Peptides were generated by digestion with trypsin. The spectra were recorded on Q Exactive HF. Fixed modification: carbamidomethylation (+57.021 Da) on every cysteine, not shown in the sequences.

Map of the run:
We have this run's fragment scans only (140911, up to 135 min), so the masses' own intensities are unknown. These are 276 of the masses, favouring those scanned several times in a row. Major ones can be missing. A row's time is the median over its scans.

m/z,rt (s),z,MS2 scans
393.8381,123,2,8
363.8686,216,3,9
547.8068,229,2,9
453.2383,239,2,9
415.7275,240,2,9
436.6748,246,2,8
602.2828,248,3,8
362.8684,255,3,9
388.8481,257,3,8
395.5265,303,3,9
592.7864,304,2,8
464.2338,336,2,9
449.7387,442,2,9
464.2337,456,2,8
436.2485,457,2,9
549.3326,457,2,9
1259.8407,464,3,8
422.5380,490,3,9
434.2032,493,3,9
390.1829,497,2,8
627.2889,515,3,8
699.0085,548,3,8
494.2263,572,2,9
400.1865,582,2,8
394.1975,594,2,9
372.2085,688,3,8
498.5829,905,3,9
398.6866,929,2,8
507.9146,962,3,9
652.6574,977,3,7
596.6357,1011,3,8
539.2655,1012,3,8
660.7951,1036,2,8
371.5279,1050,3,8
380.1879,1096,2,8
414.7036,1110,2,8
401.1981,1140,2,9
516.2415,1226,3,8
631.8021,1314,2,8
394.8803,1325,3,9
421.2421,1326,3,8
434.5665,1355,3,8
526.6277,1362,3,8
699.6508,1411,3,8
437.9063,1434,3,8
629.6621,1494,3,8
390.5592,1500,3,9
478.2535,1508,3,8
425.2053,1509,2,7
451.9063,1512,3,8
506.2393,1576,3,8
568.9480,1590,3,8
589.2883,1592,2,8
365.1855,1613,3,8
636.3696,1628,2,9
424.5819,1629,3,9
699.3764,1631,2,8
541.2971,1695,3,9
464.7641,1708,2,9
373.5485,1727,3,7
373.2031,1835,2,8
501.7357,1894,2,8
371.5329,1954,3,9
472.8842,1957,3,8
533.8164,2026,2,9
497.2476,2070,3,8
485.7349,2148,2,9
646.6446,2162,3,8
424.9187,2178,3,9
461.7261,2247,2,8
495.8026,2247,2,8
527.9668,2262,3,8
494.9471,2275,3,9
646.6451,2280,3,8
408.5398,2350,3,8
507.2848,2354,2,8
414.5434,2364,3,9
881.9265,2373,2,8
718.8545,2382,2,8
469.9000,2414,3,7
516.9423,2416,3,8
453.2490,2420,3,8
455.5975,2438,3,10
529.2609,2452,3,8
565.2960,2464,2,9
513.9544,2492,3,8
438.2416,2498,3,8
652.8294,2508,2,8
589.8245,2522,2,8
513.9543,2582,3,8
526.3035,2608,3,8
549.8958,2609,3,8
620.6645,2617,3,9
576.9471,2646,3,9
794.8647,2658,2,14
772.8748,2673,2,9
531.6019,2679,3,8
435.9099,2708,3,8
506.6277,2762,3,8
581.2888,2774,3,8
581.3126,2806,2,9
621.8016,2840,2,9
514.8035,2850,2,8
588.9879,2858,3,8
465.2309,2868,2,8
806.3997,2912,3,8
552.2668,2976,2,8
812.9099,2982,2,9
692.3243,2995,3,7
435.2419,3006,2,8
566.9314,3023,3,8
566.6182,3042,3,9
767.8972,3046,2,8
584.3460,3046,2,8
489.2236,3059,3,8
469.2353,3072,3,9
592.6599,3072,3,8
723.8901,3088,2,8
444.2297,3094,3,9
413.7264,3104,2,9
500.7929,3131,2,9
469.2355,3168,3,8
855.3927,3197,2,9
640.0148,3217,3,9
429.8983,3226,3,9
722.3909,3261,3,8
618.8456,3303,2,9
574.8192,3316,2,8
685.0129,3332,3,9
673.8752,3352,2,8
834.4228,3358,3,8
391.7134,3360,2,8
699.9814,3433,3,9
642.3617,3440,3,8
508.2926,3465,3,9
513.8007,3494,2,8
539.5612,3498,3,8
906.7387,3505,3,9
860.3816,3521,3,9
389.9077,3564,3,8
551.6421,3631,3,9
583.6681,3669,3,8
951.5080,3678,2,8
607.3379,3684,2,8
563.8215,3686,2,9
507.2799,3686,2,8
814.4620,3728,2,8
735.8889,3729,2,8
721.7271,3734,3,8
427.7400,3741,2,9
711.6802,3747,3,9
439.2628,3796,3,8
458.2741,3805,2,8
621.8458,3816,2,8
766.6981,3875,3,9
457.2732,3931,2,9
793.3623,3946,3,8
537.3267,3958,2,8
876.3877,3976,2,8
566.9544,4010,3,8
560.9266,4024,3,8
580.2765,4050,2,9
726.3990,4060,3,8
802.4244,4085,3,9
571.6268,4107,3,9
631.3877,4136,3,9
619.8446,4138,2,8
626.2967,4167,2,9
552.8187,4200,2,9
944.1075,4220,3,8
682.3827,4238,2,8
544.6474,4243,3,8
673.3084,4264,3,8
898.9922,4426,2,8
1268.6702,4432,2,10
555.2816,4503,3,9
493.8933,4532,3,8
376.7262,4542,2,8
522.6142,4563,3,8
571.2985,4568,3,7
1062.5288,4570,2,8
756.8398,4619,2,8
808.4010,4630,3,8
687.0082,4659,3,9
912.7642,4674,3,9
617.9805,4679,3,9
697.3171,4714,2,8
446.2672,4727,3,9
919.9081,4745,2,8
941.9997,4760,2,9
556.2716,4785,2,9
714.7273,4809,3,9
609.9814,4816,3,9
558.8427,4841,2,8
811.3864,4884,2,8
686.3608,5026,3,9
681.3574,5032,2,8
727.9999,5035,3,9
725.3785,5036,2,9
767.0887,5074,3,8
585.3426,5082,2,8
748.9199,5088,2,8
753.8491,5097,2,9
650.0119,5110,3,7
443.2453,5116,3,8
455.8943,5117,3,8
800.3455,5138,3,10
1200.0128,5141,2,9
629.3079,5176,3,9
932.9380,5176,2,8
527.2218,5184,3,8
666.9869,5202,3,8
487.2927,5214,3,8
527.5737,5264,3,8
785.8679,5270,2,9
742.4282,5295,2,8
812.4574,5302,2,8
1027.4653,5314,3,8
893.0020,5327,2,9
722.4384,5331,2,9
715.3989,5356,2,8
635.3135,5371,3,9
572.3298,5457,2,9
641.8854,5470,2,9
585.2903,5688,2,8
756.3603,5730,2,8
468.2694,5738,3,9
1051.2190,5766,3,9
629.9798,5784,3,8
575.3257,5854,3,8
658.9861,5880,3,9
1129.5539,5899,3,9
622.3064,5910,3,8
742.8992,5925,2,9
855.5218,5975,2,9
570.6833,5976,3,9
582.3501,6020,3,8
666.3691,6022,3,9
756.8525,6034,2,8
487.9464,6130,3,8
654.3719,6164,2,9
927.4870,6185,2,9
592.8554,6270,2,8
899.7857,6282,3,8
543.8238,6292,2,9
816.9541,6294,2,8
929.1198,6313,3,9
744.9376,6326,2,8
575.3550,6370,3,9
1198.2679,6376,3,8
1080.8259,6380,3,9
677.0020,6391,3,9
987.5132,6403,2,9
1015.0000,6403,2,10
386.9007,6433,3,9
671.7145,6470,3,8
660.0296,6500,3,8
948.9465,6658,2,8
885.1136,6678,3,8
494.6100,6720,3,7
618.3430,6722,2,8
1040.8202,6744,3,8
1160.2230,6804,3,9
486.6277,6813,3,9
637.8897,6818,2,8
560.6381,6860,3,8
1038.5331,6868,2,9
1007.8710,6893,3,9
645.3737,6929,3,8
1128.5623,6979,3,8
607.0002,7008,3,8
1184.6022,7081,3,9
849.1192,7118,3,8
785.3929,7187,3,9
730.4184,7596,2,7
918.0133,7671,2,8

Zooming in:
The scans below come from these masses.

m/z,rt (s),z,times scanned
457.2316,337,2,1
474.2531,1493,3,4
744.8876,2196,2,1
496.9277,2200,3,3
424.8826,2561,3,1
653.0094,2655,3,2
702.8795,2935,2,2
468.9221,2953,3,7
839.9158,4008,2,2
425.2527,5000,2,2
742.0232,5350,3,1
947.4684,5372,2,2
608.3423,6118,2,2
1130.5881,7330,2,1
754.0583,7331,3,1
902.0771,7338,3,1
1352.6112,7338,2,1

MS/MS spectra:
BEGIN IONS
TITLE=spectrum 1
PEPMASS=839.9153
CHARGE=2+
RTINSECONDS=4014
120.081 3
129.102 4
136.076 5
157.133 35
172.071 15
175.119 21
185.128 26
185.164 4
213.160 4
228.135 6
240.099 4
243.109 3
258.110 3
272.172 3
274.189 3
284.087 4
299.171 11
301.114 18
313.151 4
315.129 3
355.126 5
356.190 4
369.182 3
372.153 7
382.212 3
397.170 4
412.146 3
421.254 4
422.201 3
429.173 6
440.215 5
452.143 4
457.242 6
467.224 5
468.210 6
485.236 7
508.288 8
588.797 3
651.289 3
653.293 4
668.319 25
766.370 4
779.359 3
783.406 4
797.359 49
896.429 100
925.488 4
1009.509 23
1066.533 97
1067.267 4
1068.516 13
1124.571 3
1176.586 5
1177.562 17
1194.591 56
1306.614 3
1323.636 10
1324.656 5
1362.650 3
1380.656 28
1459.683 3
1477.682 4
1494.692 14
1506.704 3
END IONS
Best hit: ALNGEQGIVECSFVR, 0.99
Peak labels: imm(F) (120.08) | a2 (157.13) | internal-NG (172.07) | y1 (175.12) | b2 (185.13) | internal-IV-CO (185.16) | internal-IV (213.16) | internal-LN (228.14) | internal-EQ-H2O (240.10) | internal-EQ (258.11) | y2 (274.19) | b3 (299.17) | internal-NGE (301.11) | internal-GEQ (315.13) | b4 (356.19) | internal-GEQG (372.15) | y3 (421.25) | internal-NGEQ (429.17) | a5 (457.24) | b5-H2O (467.22) | b5-NH3 (468.21) | b5 (485.24) | y4 (508.29) | y10-H2O++ (588.80) | y5-NH3 (651.29) | b7-NH3 (653.29) | y5 (668.32) | b8-NH3 (766.37) | y6-H2O (779.36) | b8 (783.41) | y6 (797.36) | y7 (896.43) | y8 (1009.51) | y9 (1066.53) | y10-H2O (1176.59) | y10-NH3 (1177.56) | y10 (1194.59) | y11-NH3 (1306.61) | y11 (1323.64) | y12-H2O (1362.65) | y12 (1380.66) | y13-NH3 (1477.68) | y13 (1494.69)

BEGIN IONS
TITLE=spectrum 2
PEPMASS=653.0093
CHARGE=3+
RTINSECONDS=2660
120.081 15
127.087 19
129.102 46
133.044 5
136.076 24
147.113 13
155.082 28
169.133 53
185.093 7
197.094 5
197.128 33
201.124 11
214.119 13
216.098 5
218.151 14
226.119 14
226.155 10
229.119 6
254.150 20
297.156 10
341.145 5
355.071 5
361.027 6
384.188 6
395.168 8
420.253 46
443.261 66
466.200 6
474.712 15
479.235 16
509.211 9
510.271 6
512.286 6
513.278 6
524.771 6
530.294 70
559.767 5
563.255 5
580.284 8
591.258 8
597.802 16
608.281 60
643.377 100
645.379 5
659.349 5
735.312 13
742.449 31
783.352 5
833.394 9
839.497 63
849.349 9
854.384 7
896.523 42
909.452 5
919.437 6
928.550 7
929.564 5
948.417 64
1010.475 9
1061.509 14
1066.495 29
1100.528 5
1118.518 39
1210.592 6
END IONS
Best hit: VNAGHEPGADLGPVISPQAK, 0.99
Peak labels: internal-PG-CO (127.09) | y1-H2O (129.10) | y1 (147.11) | internal-PG (155.08) | internal-PV-CO (169.13) | internal-SP (185.09) | b2-NH3 (197.09) | internal-PV (197.13) | y2-NH3 (201.12) | b2 (214.12) | y2 (218.15) | internal-PQ (226.12) | internal-DL (229.12) | internal-GPV (254.15) | internal-PQA (297.16) | internal-PGAD (341.15) | internal-SPQA (384.19) | internal-AGHE (395.17) | y8++ (420.25) | y4 (443.26) | b10-NH3++ (466.20) | b10++ (474.71) | b5 (479.24) | y5-H2O (512.29) | y5 (530.29) | b12++ (559.77) | a6 (580.28) | b6-NH3 (591.26) | b6 (608.28) | y6 (643.38) | y7 (742.45) | b9 (833.39) | y8 (839.50) | y9 (896.52) | b10 (948.42) | b11 (1061.51) | b12-H2O (1100.53) | b12 (1118.52)

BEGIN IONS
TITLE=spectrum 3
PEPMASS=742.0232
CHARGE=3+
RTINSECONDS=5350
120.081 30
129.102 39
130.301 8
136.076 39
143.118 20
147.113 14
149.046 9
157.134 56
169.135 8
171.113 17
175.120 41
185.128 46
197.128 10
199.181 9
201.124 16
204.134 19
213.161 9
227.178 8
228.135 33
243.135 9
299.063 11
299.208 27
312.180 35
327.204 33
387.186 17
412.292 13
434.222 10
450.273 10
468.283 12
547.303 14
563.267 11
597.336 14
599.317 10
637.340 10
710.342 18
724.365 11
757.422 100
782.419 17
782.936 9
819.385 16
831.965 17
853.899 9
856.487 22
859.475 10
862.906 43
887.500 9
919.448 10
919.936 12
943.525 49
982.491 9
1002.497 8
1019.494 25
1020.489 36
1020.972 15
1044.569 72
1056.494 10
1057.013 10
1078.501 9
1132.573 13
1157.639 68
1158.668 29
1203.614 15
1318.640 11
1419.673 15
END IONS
Best hit: no confident match

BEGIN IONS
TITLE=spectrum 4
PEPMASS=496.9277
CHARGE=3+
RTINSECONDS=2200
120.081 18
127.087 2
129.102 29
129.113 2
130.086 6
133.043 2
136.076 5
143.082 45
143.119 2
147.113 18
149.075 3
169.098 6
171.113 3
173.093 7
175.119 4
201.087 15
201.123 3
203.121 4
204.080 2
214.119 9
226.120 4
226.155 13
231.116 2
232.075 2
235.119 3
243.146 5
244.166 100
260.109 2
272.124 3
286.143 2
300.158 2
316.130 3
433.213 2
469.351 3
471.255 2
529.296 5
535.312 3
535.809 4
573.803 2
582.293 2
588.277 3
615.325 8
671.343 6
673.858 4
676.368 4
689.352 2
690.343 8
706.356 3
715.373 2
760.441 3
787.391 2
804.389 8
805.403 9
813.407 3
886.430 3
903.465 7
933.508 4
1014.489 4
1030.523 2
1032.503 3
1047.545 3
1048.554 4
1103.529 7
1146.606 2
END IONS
Best hit: AAAEVNKEFGLDPK, 0.99
Peak labels: imm(F) (120.08) | y1-H2O (129.10) | y1-NH3 (130.09) | b2 (143.08) | internal-GL-CO (143.12) | y1 (147.11) | internal-GL (171.11) | internal-AE-CO (173.09) | internal-AE (201.09) | b3 (214.12) | y2-H2O (226.16) | internal-NK (243.15) | y2 (244.17) | internal-AAE (272.12) | internal-AEV (300.16) | internal-EVNK (471.26) | y5 (529.30) | y10++ (573.80) | y12++ (673.86) | y6 (676.37) | y7-H2O (787.39) | y7 (805.40) | b8 (813.41) | y8 (933.51) | y9-NH3 (1030.52) | y9 (1047.55) | y9 isotope (1048.55) | y10 (1146.61)

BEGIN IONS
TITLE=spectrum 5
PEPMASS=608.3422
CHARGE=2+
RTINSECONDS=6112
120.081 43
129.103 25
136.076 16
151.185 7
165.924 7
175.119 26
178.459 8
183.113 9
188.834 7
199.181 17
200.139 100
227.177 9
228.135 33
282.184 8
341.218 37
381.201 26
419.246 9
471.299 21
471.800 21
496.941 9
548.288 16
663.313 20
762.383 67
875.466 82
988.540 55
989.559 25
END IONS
Best hit: NLLIVDEIMR, 0.99
Peak labels: y1 (175.12) | internal-LL-CO (199.18) | a2 (200.14) | internal-LL (227.18) | b2 (228.14) | b3 (341.22) | y3 (419.25) | y4 (548.29) | y5 (663.31) | y6 (762.38) | y7 (875.47) | y8 (988.54)

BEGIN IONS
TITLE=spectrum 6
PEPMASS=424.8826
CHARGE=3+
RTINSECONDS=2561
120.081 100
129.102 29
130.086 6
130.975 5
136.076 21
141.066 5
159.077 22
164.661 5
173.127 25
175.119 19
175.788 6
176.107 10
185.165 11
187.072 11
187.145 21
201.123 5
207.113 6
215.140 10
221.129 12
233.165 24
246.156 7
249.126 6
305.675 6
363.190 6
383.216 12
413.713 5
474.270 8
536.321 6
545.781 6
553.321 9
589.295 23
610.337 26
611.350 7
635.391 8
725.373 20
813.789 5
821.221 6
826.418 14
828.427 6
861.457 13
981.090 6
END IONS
Best hit: DAIFTDGGIHAR, 0.99
Peak labels: imm(F) (120.08) | a2 (159.08) | y1 (175.12) | b2 (187.07) | internal-FT-CO (221.13) | y2 (246.16) | internal-FT (249.13) | y6++ (305.68) | y7++ (363.19) | y3 (383.22) | y8++ (413.71) | y5 (553.32) | y6 (610.34) | y7 (725.37) | y8 (826.42)

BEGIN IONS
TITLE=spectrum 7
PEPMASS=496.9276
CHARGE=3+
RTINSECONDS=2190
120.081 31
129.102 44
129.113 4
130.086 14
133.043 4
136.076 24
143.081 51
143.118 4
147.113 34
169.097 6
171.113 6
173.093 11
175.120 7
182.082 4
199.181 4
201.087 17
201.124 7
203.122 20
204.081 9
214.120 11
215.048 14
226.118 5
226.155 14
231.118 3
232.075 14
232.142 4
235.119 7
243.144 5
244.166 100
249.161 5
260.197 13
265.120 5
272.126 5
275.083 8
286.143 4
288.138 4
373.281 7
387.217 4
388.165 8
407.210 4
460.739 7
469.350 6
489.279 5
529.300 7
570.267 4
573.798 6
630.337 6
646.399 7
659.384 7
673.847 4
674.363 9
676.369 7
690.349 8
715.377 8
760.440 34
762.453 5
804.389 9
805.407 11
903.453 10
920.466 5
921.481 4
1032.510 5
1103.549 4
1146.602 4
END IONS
The same precursor as scan 4 and at about the same time. Recurring here: scan 4's b3, y1, y2, y5, y6, y7, y10 and y12++.
Best hit: AAAEVNKEFGLDPK, 0.99
Peak labels: imm(F) (120.08) | y1-H2O (129.10) | y1-NH3 (130.09) | b2 (143.08) | y1 (147.11) | b3 (214.12) | y2-H2O (226.16) | y2 (244.17) | internal-AAE (272.13) | b8++ (407.21) | y5 (529.30) | y12++ (673.85) | y6 (676.37) | y7 (805.41) | y10 (1146.60)
Further peaks fit a co-eluting peptide: ACNCLLLK, 2+, precursor 496.26. Ions: b2 (232.08) | y2 (260.20) | y3 (373.28) | y5 (646.40) | y6 (760.44) | y7 (920.47)

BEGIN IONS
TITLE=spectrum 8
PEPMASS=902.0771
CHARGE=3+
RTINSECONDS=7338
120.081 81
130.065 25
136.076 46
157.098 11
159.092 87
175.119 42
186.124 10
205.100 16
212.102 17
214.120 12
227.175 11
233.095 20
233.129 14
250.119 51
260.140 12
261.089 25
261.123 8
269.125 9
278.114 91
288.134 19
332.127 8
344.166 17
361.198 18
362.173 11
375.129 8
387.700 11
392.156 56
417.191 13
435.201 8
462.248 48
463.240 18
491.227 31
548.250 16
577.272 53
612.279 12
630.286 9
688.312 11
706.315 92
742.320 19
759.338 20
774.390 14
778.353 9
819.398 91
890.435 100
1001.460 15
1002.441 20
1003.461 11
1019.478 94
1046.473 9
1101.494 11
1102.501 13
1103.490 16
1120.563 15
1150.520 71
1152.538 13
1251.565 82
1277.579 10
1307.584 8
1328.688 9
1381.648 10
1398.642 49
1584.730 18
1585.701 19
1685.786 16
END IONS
Best hit: NYNVGPNPYTWFTMEALEDTWR, 0.99
Peak labels: imm(F) (120.08) | imm(Y) (136.08) | internal-VG (157.10) | imm(W) (159.09) | y1 (175.12) | internal-NV-CO (186.12) | internal-TM-CO (205.10) | internal-PN (212.10) | internal-NV (214.12) | internal-TM (233.10) | internal-PY-CO (233.13) | a2 (250.12) | internal-TW-CO (260.14) | b2-NH3 (261.09) | internal-PY (261.12) | internal-GPN (269.13) | b2 (278.11) | internal-TW (288.13) | internal-MEA (332.13) | y2-NH3 (344.17) | y2 (361.20) | internal-PYT (362.17) | b3-NH3 (375.13) | b3 (392.16) | internal-TWF-H2O (417.19) | internal-TWF (435.20) | y3 (462.25) | b4 (491.23) | b5 (548.25) | y4 (577.27) | y5-H2O (688.31) | y5 (706.32) | b7-NH3 (742.32) | b7 (759.34) | y6 (819.40) | y7 (890.44) | b9-H2O (1001.46) | b9-NH3 (1002.44) | b10-H2O (1102.50) | b10-NH3 (1103.49) | y9 (1150.52) | y10 (1251.57) | y11 (1398.64) | y12 (1584.73) | y13 (1685.79)

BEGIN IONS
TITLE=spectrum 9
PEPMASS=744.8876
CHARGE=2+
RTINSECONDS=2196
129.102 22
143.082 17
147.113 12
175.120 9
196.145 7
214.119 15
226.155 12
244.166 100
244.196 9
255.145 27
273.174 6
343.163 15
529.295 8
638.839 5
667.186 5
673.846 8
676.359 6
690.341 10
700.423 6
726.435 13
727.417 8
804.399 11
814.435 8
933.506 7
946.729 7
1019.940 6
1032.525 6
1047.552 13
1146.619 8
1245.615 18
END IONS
Same neutral mass as scan 7, in a different charge state and at about the same time. Recurring here: that scan's b2, b3, y1, y2, y5, y10 and y12++.
Best hit: AAAEVNKEFGLDPK, 0.99
Peak labels: y1-H2O (129.10) | b2 (143.08) | y1 (147.11) | b3 (214.12) | y2-H2O (226.16) | y2 (244.17) | b4 (343.16) | y5 (529.30) | y12++ (673.85) | y8 (933.51) | y9 (1047.55) | y10 (1146.62) | b12 (1245.62)

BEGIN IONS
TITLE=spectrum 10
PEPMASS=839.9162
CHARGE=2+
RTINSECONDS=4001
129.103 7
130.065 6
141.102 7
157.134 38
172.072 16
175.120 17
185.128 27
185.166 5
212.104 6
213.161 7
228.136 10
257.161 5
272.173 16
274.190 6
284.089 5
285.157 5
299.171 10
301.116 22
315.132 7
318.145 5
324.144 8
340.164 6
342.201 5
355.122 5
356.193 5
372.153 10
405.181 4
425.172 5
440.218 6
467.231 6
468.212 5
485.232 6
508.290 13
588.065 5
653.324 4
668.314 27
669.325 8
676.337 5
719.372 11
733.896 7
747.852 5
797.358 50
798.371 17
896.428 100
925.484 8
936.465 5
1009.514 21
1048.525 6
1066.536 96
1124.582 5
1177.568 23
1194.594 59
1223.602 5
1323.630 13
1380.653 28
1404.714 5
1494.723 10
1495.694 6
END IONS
Same precursor as scan 1 and at about the same time. The peaks in common include that scan's y6, y7, y8, y9, y10, y11, y12 and y13.
Best hit: ALNGEQGIVECSFVR, 0.99
Peak labels: a2 (157.13) | internal-NG (172.07) | y1 (175.12) | b2 (185.13) | internal-IV-CO (185.17) | internal-IV (213.16) | internal-LN (228.14) | y2-NH3 (257.16) | y2 (274.19) | internal-LNG (285.16) | b3 (299.17) | internal-NGE (301.12) | internal-GEQ (315.13) | internal-IVE (342.20) | b4 (356.19) | internal-GEQG (372.15) | b5-H2O (467.23) | b5-NH3 (468.21) | b5 (485.23) | y4 (508.29) | y11-H2O++ (653.32) | y5 (668.31) | y13++ (747.85) | y6 (797.36) | y7 (896.43) | y8 (1009.51) | y9-H2O (1048.53) | y9 (1066.54) | y10-NH3 (1177.57) | y10 (1194.59) | y11 (1323.63) | y12 (1380.65) | y13 (1494.72)

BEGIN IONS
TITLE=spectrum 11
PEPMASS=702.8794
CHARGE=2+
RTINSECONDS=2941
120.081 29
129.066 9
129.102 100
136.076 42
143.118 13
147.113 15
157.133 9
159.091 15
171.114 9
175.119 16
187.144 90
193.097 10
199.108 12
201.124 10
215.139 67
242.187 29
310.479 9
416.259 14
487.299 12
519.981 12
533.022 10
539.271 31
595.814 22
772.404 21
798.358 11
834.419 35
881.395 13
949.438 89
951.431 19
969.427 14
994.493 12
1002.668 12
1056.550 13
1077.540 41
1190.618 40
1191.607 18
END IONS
Best hit: TILKDMSEAGLAR, 0.99
Peak labels: internal-AG (129.07) | internal-GL-CO (143.12) | internal-GL (171.11) | y1 (175.12) | a2 (187.14) | b2 (215.14) | internal-LK (242.19) | y4 (416.26) | y5 (487.30) | y10++ (539.27) | y11++ (595.81) | y8 (834.42) | y9 (949.44) | y10 (1077.54) | y11 (1190.62)

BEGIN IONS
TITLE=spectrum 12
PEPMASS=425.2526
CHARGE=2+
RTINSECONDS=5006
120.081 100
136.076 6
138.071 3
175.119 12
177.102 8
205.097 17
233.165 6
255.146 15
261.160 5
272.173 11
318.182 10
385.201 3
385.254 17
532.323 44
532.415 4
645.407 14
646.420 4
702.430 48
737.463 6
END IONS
Best hit: FGLFLPR, 0.98
Peak labels: imm(F) (120.08) | y1 (175.12) | a2 (177.10) | b2 (205.10) | internal-LF-CO (233.17) | y2-NH3 (255.15) | internal-LF (261.16) | y2 (272.17) | b3 (318.18) | y3 (385.25) | y4 (532.32) | y5 (645.41) | y6 (702.43)

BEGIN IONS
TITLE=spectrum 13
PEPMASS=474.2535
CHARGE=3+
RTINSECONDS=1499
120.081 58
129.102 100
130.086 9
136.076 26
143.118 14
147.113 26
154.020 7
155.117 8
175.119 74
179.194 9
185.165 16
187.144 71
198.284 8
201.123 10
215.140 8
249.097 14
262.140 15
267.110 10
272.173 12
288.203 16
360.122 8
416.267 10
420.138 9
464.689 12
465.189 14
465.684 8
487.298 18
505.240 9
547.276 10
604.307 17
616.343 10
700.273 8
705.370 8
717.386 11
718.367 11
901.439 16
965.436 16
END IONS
Relative to scan 11, the neutral mass is about 15.99 Da heavier. The peaks in common include scan 11's b2, y1, y4 and y5. Moved by the same mass, divided by the ion's charge: scan 11's y9 to 965.44, y10++ to 547.28.
Best hit: TILKDM[Oxidation]SEAGLAR, 0.99
Peak labels: y1 (175.12) | a2 (187.14) | b2 (215.14) | y4 (416.27) | y5 (487.30) | y10++ (547.28) | y6 (616.34) | b6 (718.37) | y9-CH4SO (901.44) | y9 (965.44)

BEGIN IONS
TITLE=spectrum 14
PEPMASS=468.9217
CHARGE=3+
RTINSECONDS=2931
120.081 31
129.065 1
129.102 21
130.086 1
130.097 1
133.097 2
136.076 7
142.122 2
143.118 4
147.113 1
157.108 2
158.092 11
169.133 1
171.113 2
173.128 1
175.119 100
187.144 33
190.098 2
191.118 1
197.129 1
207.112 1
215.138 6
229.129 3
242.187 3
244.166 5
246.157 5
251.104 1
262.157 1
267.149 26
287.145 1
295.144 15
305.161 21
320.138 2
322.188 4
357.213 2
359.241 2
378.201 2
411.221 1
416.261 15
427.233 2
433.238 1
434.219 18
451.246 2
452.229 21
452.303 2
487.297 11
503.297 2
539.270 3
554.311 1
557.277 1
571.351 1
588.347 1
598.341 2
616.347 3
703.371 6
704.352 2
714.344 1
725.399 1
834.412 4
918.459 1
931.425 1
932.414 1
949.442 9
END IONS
Same neutral mass as scan 11, at another charge and at about the same time. The peaks in common include scan 11's b2, y1, y4, y5, y8, y9 and y10++.
Best hit: TILKDMSEAGLAR, 0.99
Peak labels: internal-AG (129.07) | internal-GL-CO (143.12) | y1-H2O (157.11) | y1-NH3 (158.09) | internal-GL (171.11) | y1 (175.12) | a2 (187.14) | b2-H2O (197.13) | b2 (215.14) | y2-NH3 (229.13) | internal-LK (242.19) | y2 (246.16) | internal-LKD (357.21) | y3 (359.24) | y4 (416.26) | y5 (487.30) | y10++ (539.27) | b5-NH3 (554.31) | b5 (571.35) | y6 (616.35) | y7 (703.37) | y8 (834.41) | b8 (918.46) | y9-H2O (931.43) | y9-NH3 (932.41) | y9 (949.44)

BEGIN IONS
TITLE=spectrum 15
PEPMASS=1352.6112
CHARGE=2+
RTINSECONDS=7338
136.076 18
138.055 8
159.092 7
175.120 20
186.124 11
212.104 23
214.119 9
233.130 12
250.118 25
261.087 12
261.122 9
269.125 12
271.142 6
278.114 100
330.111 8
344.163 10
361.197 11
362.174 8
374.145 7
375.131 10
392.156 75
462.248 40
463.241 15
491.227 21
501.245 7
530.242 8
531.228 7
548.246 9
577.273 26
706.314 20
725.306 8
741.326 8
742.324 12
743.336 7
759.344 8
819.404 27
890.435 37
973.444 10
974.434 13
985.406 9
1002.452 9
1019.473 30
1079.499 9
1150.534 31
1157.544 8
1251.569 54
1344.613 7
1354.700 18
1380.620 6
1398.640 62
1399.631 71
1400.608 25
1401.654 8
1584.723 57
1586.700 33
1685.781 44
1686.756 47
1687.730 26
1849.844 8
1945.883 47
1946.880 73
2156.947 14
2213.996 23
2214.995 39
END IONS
Same neutral mass as scan 8, in a different charge state and at about the same time. The peaks in common include scan 8's y5, y6, y7, y9, y10, y11, y12 and y13.
Best hit: NYNVGPNPYTWFTMEALEDTWR, 0.99
Peak labels: imm(Y) (136.08) | imm(W) (159.09) | y1 (175.12) | internal-NV-CO (186.12) | internal-PN (212.10) | internal-NV (214.12) | internal-PY-CO (233.13) | a2 (250.12) | b2-NH3 (261.09) | internal-PY (261.12) | internal-GPN (269.13) | internal-NVG (271.14) | b2 (278.11) | internal-PYT-H2O (344.16) | y2 (361.20) | internal-PYT (362.17) | b3-H2O (374.15) | b3-NH3 (375.13) | b3 (392.16) | y3 (462.25) | b4 (491.23) | b5-H2O (530.24) | b5-NH3 (531.23) | b5 (548.25) | y4 (577.27) | y5 (706.31) | b7-H2O (741.33) | b7-NH3 (742.32) | b7 (759.34) | y6 (819.40) | y7 (890.44) | y15++ (973.44) | y8-NH3 (1002.45) | b9 (1019.47) | y9 (1150.53) | y10 (1251.57) | y11-H2O (1380.62) | y11 (1398.64) | y12 (1584.72) | y13 (1685.78) | y15 (1945.88) | y15 isotope (1946.88) | y17 (2156.95) | y18 (2214.00) | y18 isotope (2215.00)

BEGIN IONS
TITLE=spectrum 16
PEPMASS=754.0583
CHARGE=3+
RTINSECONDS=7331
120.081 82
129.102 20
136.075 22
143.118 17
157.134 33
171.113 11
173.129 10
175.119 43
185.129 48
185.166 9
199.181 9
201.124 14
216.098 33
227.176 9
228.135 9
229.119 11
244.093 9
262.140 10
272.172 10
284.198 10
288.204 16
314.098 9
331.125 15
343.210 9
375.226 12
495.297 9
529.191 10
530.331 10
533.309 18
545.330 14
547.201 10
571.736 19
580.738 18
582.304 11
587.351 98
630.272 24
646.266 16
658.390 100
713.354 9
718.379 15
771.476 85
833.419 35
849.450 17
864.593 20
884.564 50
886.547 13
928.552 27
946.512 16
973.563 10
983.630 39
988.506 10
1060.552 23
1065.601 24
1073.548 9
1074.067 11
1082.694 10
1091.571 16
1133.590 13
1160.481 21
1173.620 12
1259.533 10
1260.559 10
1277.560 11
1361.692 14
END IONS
Best hit: SQDSEVGDGTTTVVLLAGELLR, 0.99
Peak labels: internal-TV-CO (173.13) | y1 (175.12) | internal-LL-CO (199.18) | internal-TV (201.12) | b2 (216.10) | internal-LL (227.18) | internal-EV (229.12) | internal-QD (244.09) | y2 (288.20) | b3-NH3 (314.10) | b3 (331.13) | b5-H2O (529.19) | y4 (530.33) | b5 (547.20) | y5 (587.35) | b6 (646.27) | y6 (658.39) | y7 (771.48) | y8 (884.56) | y9 (983.63) | y10 (1082.69) | b12-H2O (1160.48) | b13-H2O (1259.53) | b13 (1277.56)
Further peaks fit a co-eluting peptide: IAVENELKDICSDILGLLDK, 3+, precursor 753.40. Ions: b2 (185.13) | y2 (262.14) | b3 (284.20) | y3 (375.23) | y5 (545.33) | y9 (973.56) | y10 (1133.59) | y12 (1361.69)

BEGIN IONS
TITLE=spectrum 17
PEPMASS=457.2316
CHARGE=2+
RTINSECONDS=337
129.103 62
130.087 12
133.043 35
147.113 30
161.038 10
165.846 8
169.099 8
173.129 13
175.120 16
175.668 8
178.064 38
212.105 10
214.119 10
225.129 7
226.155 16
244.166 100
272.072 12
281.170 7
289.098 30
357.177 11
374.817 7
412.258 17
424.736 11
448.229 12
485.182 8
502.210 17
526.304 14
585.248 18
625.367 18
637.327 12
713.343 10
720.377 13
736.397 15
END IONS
Best hit: CQVNPAPK, 0.99
Peak labels: y1-H2O (129.10) | y1-NH3 (130.09) | a1 (133.04) | y1 (147.11) | internal-PA (169.10) | internal-NP (212.11) | internal-VN (214.12) | y2-H2O (226.16) | y2 (244.17) | b2-NH3 (272.07) | b2 (289.10) | y4 (412.26) | parent-H2O++ (448.23) | b4-NH3 (485.18) | b4 (502.21) | y5 (526.30) | y6 (625.37) | y7-NH3 (736.40)

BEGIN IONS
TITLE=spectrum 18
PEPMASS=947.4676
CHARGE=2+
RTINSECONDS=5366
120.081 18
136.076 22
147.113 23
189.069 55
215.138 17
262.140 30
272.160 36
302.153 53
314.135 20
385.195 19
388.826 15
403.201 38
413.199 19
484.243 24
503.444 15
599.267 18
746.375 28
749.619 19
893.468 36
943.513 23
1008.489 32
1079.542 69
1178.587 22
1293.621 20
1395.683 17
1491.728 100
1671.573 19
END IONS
Best hit: MGLTPTDVADGYQLAVDK, 0.99
Peak labels: imm(Y) (136.08) | y1 (147.11) | b2 (189.07) | internal-LT (215.14) | y2 (262.14) | internal-GLT (272.16) | b3 (302.15) | internal-PTD (314.14) | b4-H2O (385.20) | b4 (403.20) | internal-PTDVA (484.24) | internal-PTDVAD (599.27) | y14++ (746.38) | y8 (893.47) | y9 (1008.49) | y10 (1079.54) | y11 (1178.59) | y12 (1293.62) | y14 (1491.73)

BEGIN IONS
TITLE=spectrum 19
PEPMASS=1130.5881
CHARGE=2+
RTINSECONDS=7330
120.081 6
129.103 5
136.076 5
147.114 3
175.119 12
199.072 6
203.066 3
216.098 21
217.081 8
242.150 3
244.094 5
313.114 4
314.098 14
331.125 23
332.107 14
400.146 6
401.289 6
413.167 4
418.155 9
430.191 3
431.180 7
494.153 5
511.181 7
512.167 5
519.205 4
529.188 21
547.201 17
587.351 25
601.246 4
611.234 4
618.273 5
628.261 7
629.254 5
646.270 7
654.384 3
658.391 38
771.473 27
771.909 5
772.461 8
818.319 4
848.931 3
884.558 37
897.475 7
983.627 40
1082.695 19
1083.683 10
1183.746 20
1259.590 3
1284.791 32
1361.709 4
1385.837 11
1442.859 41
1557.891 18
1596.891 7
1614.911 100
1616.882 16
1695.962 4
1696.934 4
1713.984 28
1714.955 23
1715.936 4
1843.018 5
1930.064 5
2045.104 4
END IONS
Same neutral mass as scan 16, at another charge and at about the same time. Shared peaks include that scan's b6, y1, y5, y6, y7, y8, y9 and y10.
Best hit: SQDSEVGDGTTTVVLLAGELLR, 0.99
Peak labels: y1 (175.12) | b2-NH3 (199.07) | internal-DS (203.07) | b2 (216.10) | internal-SE (217.08) | internal-LAG (242.15) | internal-QD (244.09) | b3-H2O (313.11) | b3-NH3 (314.10) | b3 (331.13) | internal-DSE (332.11) | b4-H2O (400.15) | y3 (401.29) | b4 (418.16) | internal-DSEV (431.18) | a5 (519.21) | b5-H2O (529.19) | b5 (547.20) | y5 (587.35) | a6 (618.27) | b6-H2O (628.26) | b6 (646.27) | y6 (658.39) | y7 (771.47) | b8 (818.32) | y8 (884.56) | y9 (983.63) | y10 (1082.70) | y11 (1183.75) | y12 (1284.79) | y13 (1385.84) | y14 (1442.86) | y15 (1557.89) | y16-H2O (1596.89) | y16 (1614.91) | y17-H2O (1695.96) | y17-NH3 (1696.93) | y17 (1713.98) | y18 (1843.02) | y19 (1930.06)

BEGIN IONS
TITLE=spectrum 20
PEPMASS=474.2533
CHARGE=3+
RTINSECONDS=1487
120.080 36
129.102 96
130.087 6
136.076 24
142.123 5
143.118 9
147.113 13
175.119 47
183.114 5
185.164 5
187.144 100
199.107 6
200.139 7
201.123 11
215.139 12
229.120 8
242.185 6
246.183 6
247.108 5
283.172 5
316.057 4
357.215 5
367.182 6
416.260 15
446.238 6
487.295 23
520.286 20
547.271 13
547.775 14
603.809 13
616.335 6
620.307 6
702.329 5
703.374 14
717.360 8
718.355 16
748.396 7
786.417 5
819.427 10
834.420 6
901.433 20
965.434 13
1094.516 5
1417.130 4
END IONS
The same precursor as scan 13 and at about the same time. Shared peaks include scan 13's b2, y1, y4, y5, y6, y9 and y10++.
Best hit: TILKDM[Oxidation]SEAGLAR, 0.99
Peak labels: y1 (175.12) | a2 (187.14) | b2 (215.14) | internal-LKD (357.22) | y4 (416.26) | y5 (487.30) | y10++ (547.27) | y10++ isotope (547.78) | y11++ (603.81) | y6 (616.34) | y7 (703.37) | y9-CH4SO (901.43) | y9 (965.43)

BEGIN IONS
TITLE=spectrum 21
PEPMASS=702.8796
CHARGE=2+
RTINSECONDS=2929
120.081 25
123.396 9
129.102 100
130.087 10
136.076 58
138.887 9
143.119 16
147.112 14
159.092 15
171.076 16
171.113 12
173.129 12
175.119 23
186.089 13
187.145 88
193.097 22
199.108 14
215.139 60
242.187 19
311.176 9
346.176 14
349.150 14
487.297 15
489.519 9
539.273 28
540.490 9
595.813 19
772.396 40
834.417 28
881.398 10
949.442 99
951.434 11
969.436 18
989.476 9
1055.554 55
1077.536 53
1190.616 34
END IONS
Same precursor as scan 11 and at about the same time. The peaks in common include scan 11's y1, y5, y8, y9, y10, y10++, y11 and y11++.
Best hit: TILKDMSEAGLAR, 0.99
Peak labels: internal-GL-CO (143.12) | internal-GL (171.11) | y1 (175.12) | a2 (187.15) | b2 (215.14) | internal-LK (242.19) | y5 (487.30) | y10++ (539.27) | y11++ (595.81) | b7-NH3 (772.40) | y8 (834.42) | y9 (949.44) | y10 (1077.54) | y11 (1190.62)

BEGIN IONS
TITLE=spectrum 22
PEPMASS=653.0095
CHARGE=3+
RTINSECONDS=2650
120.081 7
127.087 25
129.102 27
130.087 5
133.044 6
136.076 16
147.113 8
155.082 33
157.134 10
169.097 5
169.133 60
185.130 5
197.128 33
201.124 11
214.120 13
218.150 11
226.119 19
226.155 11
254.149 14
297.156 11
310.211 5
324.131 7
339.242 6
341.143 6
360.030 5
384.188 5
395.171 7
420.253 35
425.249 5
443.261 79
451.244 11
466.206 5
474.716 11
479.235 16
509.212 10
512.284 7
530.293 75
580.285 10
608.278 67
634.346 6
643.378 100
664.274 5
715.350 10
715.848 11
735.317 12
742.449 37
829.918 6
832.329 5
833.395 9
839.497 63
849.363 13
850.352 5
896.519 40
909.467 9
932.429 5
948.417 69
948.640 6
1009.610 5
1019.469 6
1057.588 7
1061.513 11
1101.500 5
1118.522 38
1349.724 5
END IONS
The same precursor as scan 2 and at about the same time. Recurring here: scan 2's y2, y4, y5, y6, y7, y8, y8++ and y9.
Best hit: VNAGHEPGADLGPVISPQAK, 0.99
Peak labels: internal-PG-CO (127.09) | y1-H2O (129.10) | y1-NH3 (130.09) | y1 (147.11) | internal-PG (155.08) | internal-PV-CO (169.13) | internal-PV (197.13) | y2-NH3 (201.12) | b2 (214.12) | y2 (218.15) | internal-PQ (226.12) | internal-GPV (254.15) | internal-PQA (297.16) | internal-PVI (310.21) | internal-GHE (324.13) | internal-PGAD (341.14) | internal-SPQA (384.19) | internal-AGHE (395.17) | y8++ (420.25) | y4-H2O (425.25) | y4 (443.26) | a5 (451.24) | b10++ (474.72) | b5 (479.24) | y5-H2O (512.28) | y5 (530.29) | a6 (580.29) | b6 (608.28) | y6 (643.38) | y7 (742.45) | b9 (833.40) | y8 (839.50) | y9 (896.52) | b10 (948.42) | y10 (1009.61) | b11 (1061.51) | b12-NH3 (1101.50) | b12 (1118.52)

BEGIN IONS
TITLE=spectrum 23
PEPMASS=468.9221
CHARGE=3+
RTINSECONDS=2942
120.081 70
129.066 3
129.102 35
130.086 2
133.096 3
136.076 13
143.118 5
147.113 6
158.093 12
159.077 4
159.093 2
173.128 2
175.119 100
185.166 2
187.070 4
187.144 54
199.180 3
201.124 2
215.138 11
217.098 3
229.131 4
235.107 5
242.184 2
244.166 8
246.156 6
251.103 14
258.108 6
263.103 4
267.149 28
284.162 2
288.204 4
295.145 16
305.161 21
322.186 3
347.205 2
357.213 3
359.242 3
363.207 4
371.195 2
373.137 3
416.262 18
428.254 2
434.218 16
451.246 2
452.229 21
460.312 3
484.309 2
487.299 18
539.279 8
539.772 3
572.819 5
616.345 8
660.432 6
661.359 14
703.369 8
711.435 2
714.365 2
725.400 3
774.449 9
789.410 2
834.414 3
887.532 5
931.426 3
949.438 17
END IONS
The same neutral mass as scan 21, at another charge and at about the same time. The peaks in common include that scan's b2, y1, y5, y8, y9 and y10++.
Best hit: TILKDMSEAGLAR, 0.99
Peak labels: internal-AG (129.07) | y1-NH3 (158.09) | y1 (175.12) | a2 (187.14) | b2 (215.14) | y2-NH3 (229.13) | internal-LK (242.18) | y2 (246.16) | internal-EAG (258.11) | internal-LKD (357.21) | y3 (359.24) | internal-EAGL (371.20) | y4 (416.26) | y5 (487.30) | y10++ (539.28) | y6 (616.35) | y7 (703.37) | b7 (789.41) | y8 (834.41) | y9-H2O (931.43) | y9 (949.44)

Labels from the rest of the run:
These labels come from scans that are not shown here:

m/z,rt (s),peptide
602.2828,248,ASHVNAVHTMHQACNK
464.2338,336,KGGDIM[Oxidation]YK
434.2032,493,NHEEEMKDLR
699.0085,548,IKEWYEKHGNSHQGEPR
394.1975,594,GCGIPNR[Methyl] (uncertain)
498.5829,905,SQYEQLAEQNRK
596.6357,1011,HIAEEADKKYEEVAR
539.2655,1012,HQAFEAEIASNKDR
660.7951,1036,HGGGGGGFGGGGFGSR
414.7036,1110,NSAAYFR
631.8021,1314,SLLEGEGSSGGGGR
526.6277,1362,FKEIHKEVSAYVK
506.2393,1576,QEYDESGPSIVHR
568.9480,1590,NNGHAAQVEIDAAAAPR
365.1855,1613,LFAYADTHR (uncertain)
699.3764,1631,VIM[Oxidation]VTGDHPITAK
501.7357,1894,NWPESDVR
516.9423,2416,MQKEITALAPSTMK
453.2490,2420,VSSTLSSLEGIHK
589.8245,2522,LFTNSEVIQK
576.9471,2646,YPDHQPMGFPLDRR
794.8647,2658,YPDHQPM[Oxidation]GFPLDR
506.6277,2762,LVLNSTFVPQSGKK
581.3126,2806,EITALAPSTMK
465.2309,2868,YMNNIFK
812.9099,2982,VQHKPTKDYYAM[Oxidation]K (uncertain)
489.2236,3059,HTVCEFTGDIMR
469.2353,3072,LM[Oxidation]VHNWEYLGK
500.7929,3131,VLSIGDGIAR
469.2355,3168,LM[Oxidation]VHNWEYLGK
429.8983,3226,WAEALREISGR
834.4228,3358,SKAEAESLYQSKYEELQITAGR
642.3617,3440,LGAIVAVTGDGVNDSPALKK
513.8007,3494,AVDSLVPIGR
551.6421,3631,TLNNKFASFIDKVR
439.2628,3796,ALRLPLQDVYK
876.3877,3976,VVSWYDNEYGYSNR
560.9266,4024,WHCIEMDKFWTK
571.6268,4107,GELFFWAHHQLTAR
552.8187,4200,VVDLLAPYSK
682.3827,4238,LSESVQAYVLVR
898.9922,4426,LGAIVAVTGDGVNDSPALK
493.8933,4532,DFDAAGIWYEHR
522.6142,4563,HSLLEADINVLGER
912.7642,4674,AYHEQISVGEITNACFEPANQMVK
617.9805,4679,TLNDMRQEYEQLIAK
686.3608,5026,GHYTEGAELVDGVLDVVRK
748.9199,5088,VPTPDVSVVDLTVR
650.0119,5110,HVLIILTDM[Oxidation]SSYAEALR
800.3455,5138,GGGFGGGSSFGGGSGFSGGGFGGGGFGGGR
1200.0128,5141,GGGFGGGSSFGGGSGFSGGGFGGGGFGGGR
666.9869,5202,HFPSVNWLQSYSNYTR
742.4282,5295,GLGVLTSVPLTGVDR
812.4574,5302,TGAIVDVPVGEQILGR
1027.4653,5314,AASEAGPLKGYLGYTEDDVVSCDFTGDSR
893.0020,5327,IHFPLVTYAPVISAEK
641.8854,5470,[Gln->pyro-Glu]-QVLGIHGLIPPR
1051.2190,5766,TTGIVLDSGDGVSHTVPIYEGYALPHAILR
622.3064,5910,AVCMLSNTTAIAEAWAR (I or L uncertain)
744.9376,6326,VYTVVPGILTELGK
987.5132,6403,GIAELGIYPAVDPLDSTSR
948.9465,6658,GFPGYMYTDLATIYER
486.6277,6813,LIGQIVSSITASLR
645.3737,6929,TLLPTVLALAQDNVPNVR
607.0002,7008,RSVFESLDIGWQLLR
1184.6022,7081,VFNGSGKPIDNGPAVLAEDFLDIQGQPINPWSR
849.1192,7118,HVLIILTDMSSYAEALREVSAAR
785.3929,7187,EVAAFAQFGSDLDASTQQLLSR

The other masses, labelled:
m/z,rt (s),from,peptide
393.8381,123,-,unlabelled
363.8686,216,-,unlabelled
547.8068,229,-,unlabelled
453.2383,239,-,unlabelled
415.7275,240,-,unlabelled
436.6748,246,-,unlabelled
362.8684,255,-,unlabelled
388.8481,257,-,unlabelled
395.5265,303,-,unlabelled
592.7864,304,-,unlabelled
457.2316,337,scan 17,CQVNPAPK
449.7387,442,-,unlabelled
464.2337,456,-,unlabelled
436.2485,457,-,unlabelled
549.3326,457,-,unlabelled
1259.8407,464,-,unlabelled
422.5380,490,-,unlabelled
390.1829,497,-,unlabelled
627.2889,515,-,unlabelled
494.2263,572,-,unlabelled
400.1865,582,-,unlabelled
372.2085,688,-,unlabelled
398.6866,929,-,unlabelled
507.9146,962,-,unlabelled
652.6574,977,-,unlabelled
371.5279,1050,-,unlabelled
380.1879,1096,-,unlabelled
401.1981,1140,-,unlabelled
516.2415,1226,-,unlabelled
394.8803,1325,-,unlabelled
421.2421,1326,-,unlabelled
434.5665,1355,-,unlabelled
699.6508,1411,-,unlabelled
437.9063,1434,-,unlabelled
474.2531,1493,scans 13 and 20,TILKDM[Oxidation]SEAGLAR
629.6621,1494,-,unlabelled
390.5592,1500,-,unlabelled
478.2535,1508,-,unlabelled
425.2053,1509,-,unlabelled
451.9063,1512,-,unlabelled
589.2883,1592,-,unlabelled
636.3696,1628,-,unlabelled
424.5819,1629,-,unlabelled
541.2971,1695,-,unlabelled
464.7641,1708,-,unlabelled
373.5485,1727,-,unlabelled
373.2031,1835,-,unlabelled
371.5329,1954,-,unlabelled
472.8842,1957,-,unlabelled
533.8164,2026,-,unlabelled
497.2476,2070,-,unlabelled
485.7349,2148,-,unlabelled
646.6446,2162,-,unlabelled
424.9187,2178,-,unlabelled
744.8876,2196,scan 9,AAAEVNKEFGLDPK
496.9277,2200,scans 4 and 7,AAAEVNKEFGLDPK
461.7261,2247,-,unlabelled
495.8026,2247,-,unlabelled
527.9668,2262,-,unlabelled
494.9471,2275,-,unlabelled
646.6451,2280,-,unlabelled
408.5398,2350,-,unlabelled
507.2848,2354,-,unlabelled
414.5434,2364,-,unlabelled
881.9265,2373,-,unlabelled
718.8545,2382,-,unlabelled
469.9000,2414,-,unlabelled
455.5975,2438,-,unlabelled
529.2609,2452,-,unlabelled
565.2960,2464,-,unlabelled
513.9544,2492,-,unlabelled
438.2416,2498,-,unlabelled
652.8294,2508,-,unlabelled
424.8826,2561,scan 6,DAIFTDGGIHAR
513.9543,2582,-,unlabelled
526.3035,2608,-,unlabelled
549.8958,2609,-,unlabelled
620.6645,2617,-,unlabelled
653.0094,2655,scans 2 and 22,VNAGHEPGADLGPVISPQAK
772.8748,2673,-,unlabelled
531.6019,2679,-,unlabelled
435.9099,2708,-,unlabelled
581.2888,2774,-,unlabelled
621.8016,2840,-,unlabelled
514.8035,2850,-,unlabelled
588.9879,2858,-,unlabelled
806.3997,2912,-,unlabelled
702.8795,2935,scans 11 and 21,TILKDMSEAGLAR
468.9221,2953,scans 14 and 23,TILKDMSEAGLAR
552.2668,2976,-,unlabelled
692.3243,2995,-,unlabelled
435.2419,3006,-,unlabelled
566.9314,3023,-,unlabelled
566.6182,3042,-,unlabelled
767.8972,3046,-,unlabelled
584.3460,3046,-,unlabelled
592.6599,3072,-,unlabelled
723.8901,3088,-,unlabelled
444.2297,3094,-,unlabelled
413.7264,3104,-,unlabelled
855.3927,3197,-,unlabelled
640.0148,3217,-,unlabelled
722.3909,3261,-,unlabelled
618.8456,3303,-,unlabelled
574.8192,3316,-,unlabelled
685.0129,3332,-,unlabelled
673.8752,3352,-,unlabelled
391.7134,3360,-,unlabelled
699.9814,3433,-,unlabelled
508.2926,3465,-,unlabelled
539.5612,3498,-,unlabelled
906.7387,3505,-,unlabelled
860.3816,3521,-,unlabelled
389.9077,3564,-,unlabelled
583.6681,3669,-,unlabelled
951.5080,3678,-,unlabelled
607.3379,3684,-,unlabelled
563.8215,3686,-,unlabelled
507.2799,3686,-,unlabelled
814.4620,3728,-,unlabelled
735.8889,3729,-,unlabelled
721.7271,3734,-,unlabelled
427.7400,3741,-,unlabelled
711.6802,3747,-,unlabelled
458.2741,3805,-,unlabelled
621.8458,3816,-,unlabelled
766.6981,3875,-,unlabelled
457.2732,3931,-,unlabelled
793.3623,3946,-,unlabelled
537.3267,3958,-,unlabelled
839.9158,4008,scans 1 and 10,ALNGEQGIVECSFVR
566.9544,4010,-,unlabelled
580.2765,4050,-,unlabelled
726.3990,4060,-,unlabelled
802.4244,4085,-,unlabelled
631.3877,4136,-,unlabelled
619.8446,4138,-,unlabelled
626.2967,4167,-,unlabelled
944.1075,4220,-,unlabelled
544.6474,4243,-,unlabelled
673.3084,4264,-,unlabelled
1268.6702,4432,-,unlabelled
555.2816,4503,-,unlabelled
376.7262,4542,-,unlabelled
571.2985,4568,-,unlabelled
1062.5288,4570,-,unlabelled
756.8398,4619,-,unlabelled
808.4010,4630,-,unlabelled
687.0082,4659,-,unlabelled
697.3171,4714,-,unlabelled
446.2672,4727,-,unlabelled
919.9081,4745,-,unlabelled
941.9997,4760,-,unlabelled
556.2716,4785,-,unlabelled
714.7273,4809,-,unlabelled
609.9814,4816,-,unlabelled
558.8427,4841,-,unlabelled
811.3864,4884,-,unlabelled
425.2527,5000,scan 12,FGLFLPR
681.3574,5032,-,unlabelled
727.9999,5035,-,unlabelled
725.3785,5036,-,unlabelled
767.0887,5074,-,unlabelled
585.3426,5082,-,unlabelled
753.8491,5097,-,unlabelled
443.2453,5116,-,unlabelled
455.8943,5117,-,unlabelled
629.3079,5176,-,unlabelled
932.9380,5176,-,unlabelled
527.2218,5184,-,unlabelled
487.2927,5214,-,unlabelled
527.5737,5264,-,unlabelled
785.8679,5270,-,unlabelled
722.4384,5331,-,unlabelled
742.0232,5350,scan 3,unlabelled
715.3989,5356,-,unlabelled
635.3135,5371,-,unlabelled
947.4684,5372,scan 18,MGLTPTDVADGYQLAVDK
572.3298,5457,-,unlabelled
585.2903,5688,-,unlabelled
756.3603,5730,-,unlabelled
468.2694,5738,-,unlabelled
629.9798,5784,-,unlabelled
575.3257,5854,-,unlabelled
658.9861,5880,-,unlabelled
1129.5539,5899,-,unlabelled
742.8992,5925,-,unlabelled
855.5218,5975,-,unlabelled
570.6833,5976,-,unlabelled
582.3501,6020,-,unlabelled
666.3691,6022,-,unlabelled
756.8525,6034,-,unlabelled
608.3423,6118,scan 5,NLLIVDEIMR
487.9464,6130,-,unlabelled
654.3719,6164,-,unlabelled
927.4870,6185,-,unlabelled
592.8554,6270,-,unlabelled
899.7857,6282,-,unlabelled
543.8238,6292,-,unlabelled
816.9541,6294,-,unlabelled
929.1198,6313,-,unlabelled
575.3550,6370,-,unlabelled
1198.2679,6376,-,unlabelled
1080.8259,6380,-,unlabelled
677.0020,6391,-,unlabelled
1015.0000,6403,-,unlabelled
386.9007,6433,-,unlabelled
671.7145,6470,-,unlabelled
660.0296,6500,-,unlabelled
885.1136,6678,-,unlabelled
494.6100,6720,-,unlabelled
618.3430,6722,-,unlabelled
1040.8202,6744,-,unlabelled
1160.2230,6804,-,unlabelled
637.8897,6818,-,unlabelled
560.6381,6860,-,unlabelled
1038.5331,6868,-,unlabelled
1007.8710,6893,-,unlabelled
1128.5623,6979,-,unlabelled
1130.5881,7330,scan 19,SQDSEVGDGTTTVVLLAGELLR
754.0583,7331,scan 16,SQDSEVGDGTTTVVLLAGELLR
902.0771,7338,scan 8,NYNVGPNPYTWFTMEALEDTWR
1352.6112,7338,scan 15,NYNVGPNPYTWFTMEALEDTWR
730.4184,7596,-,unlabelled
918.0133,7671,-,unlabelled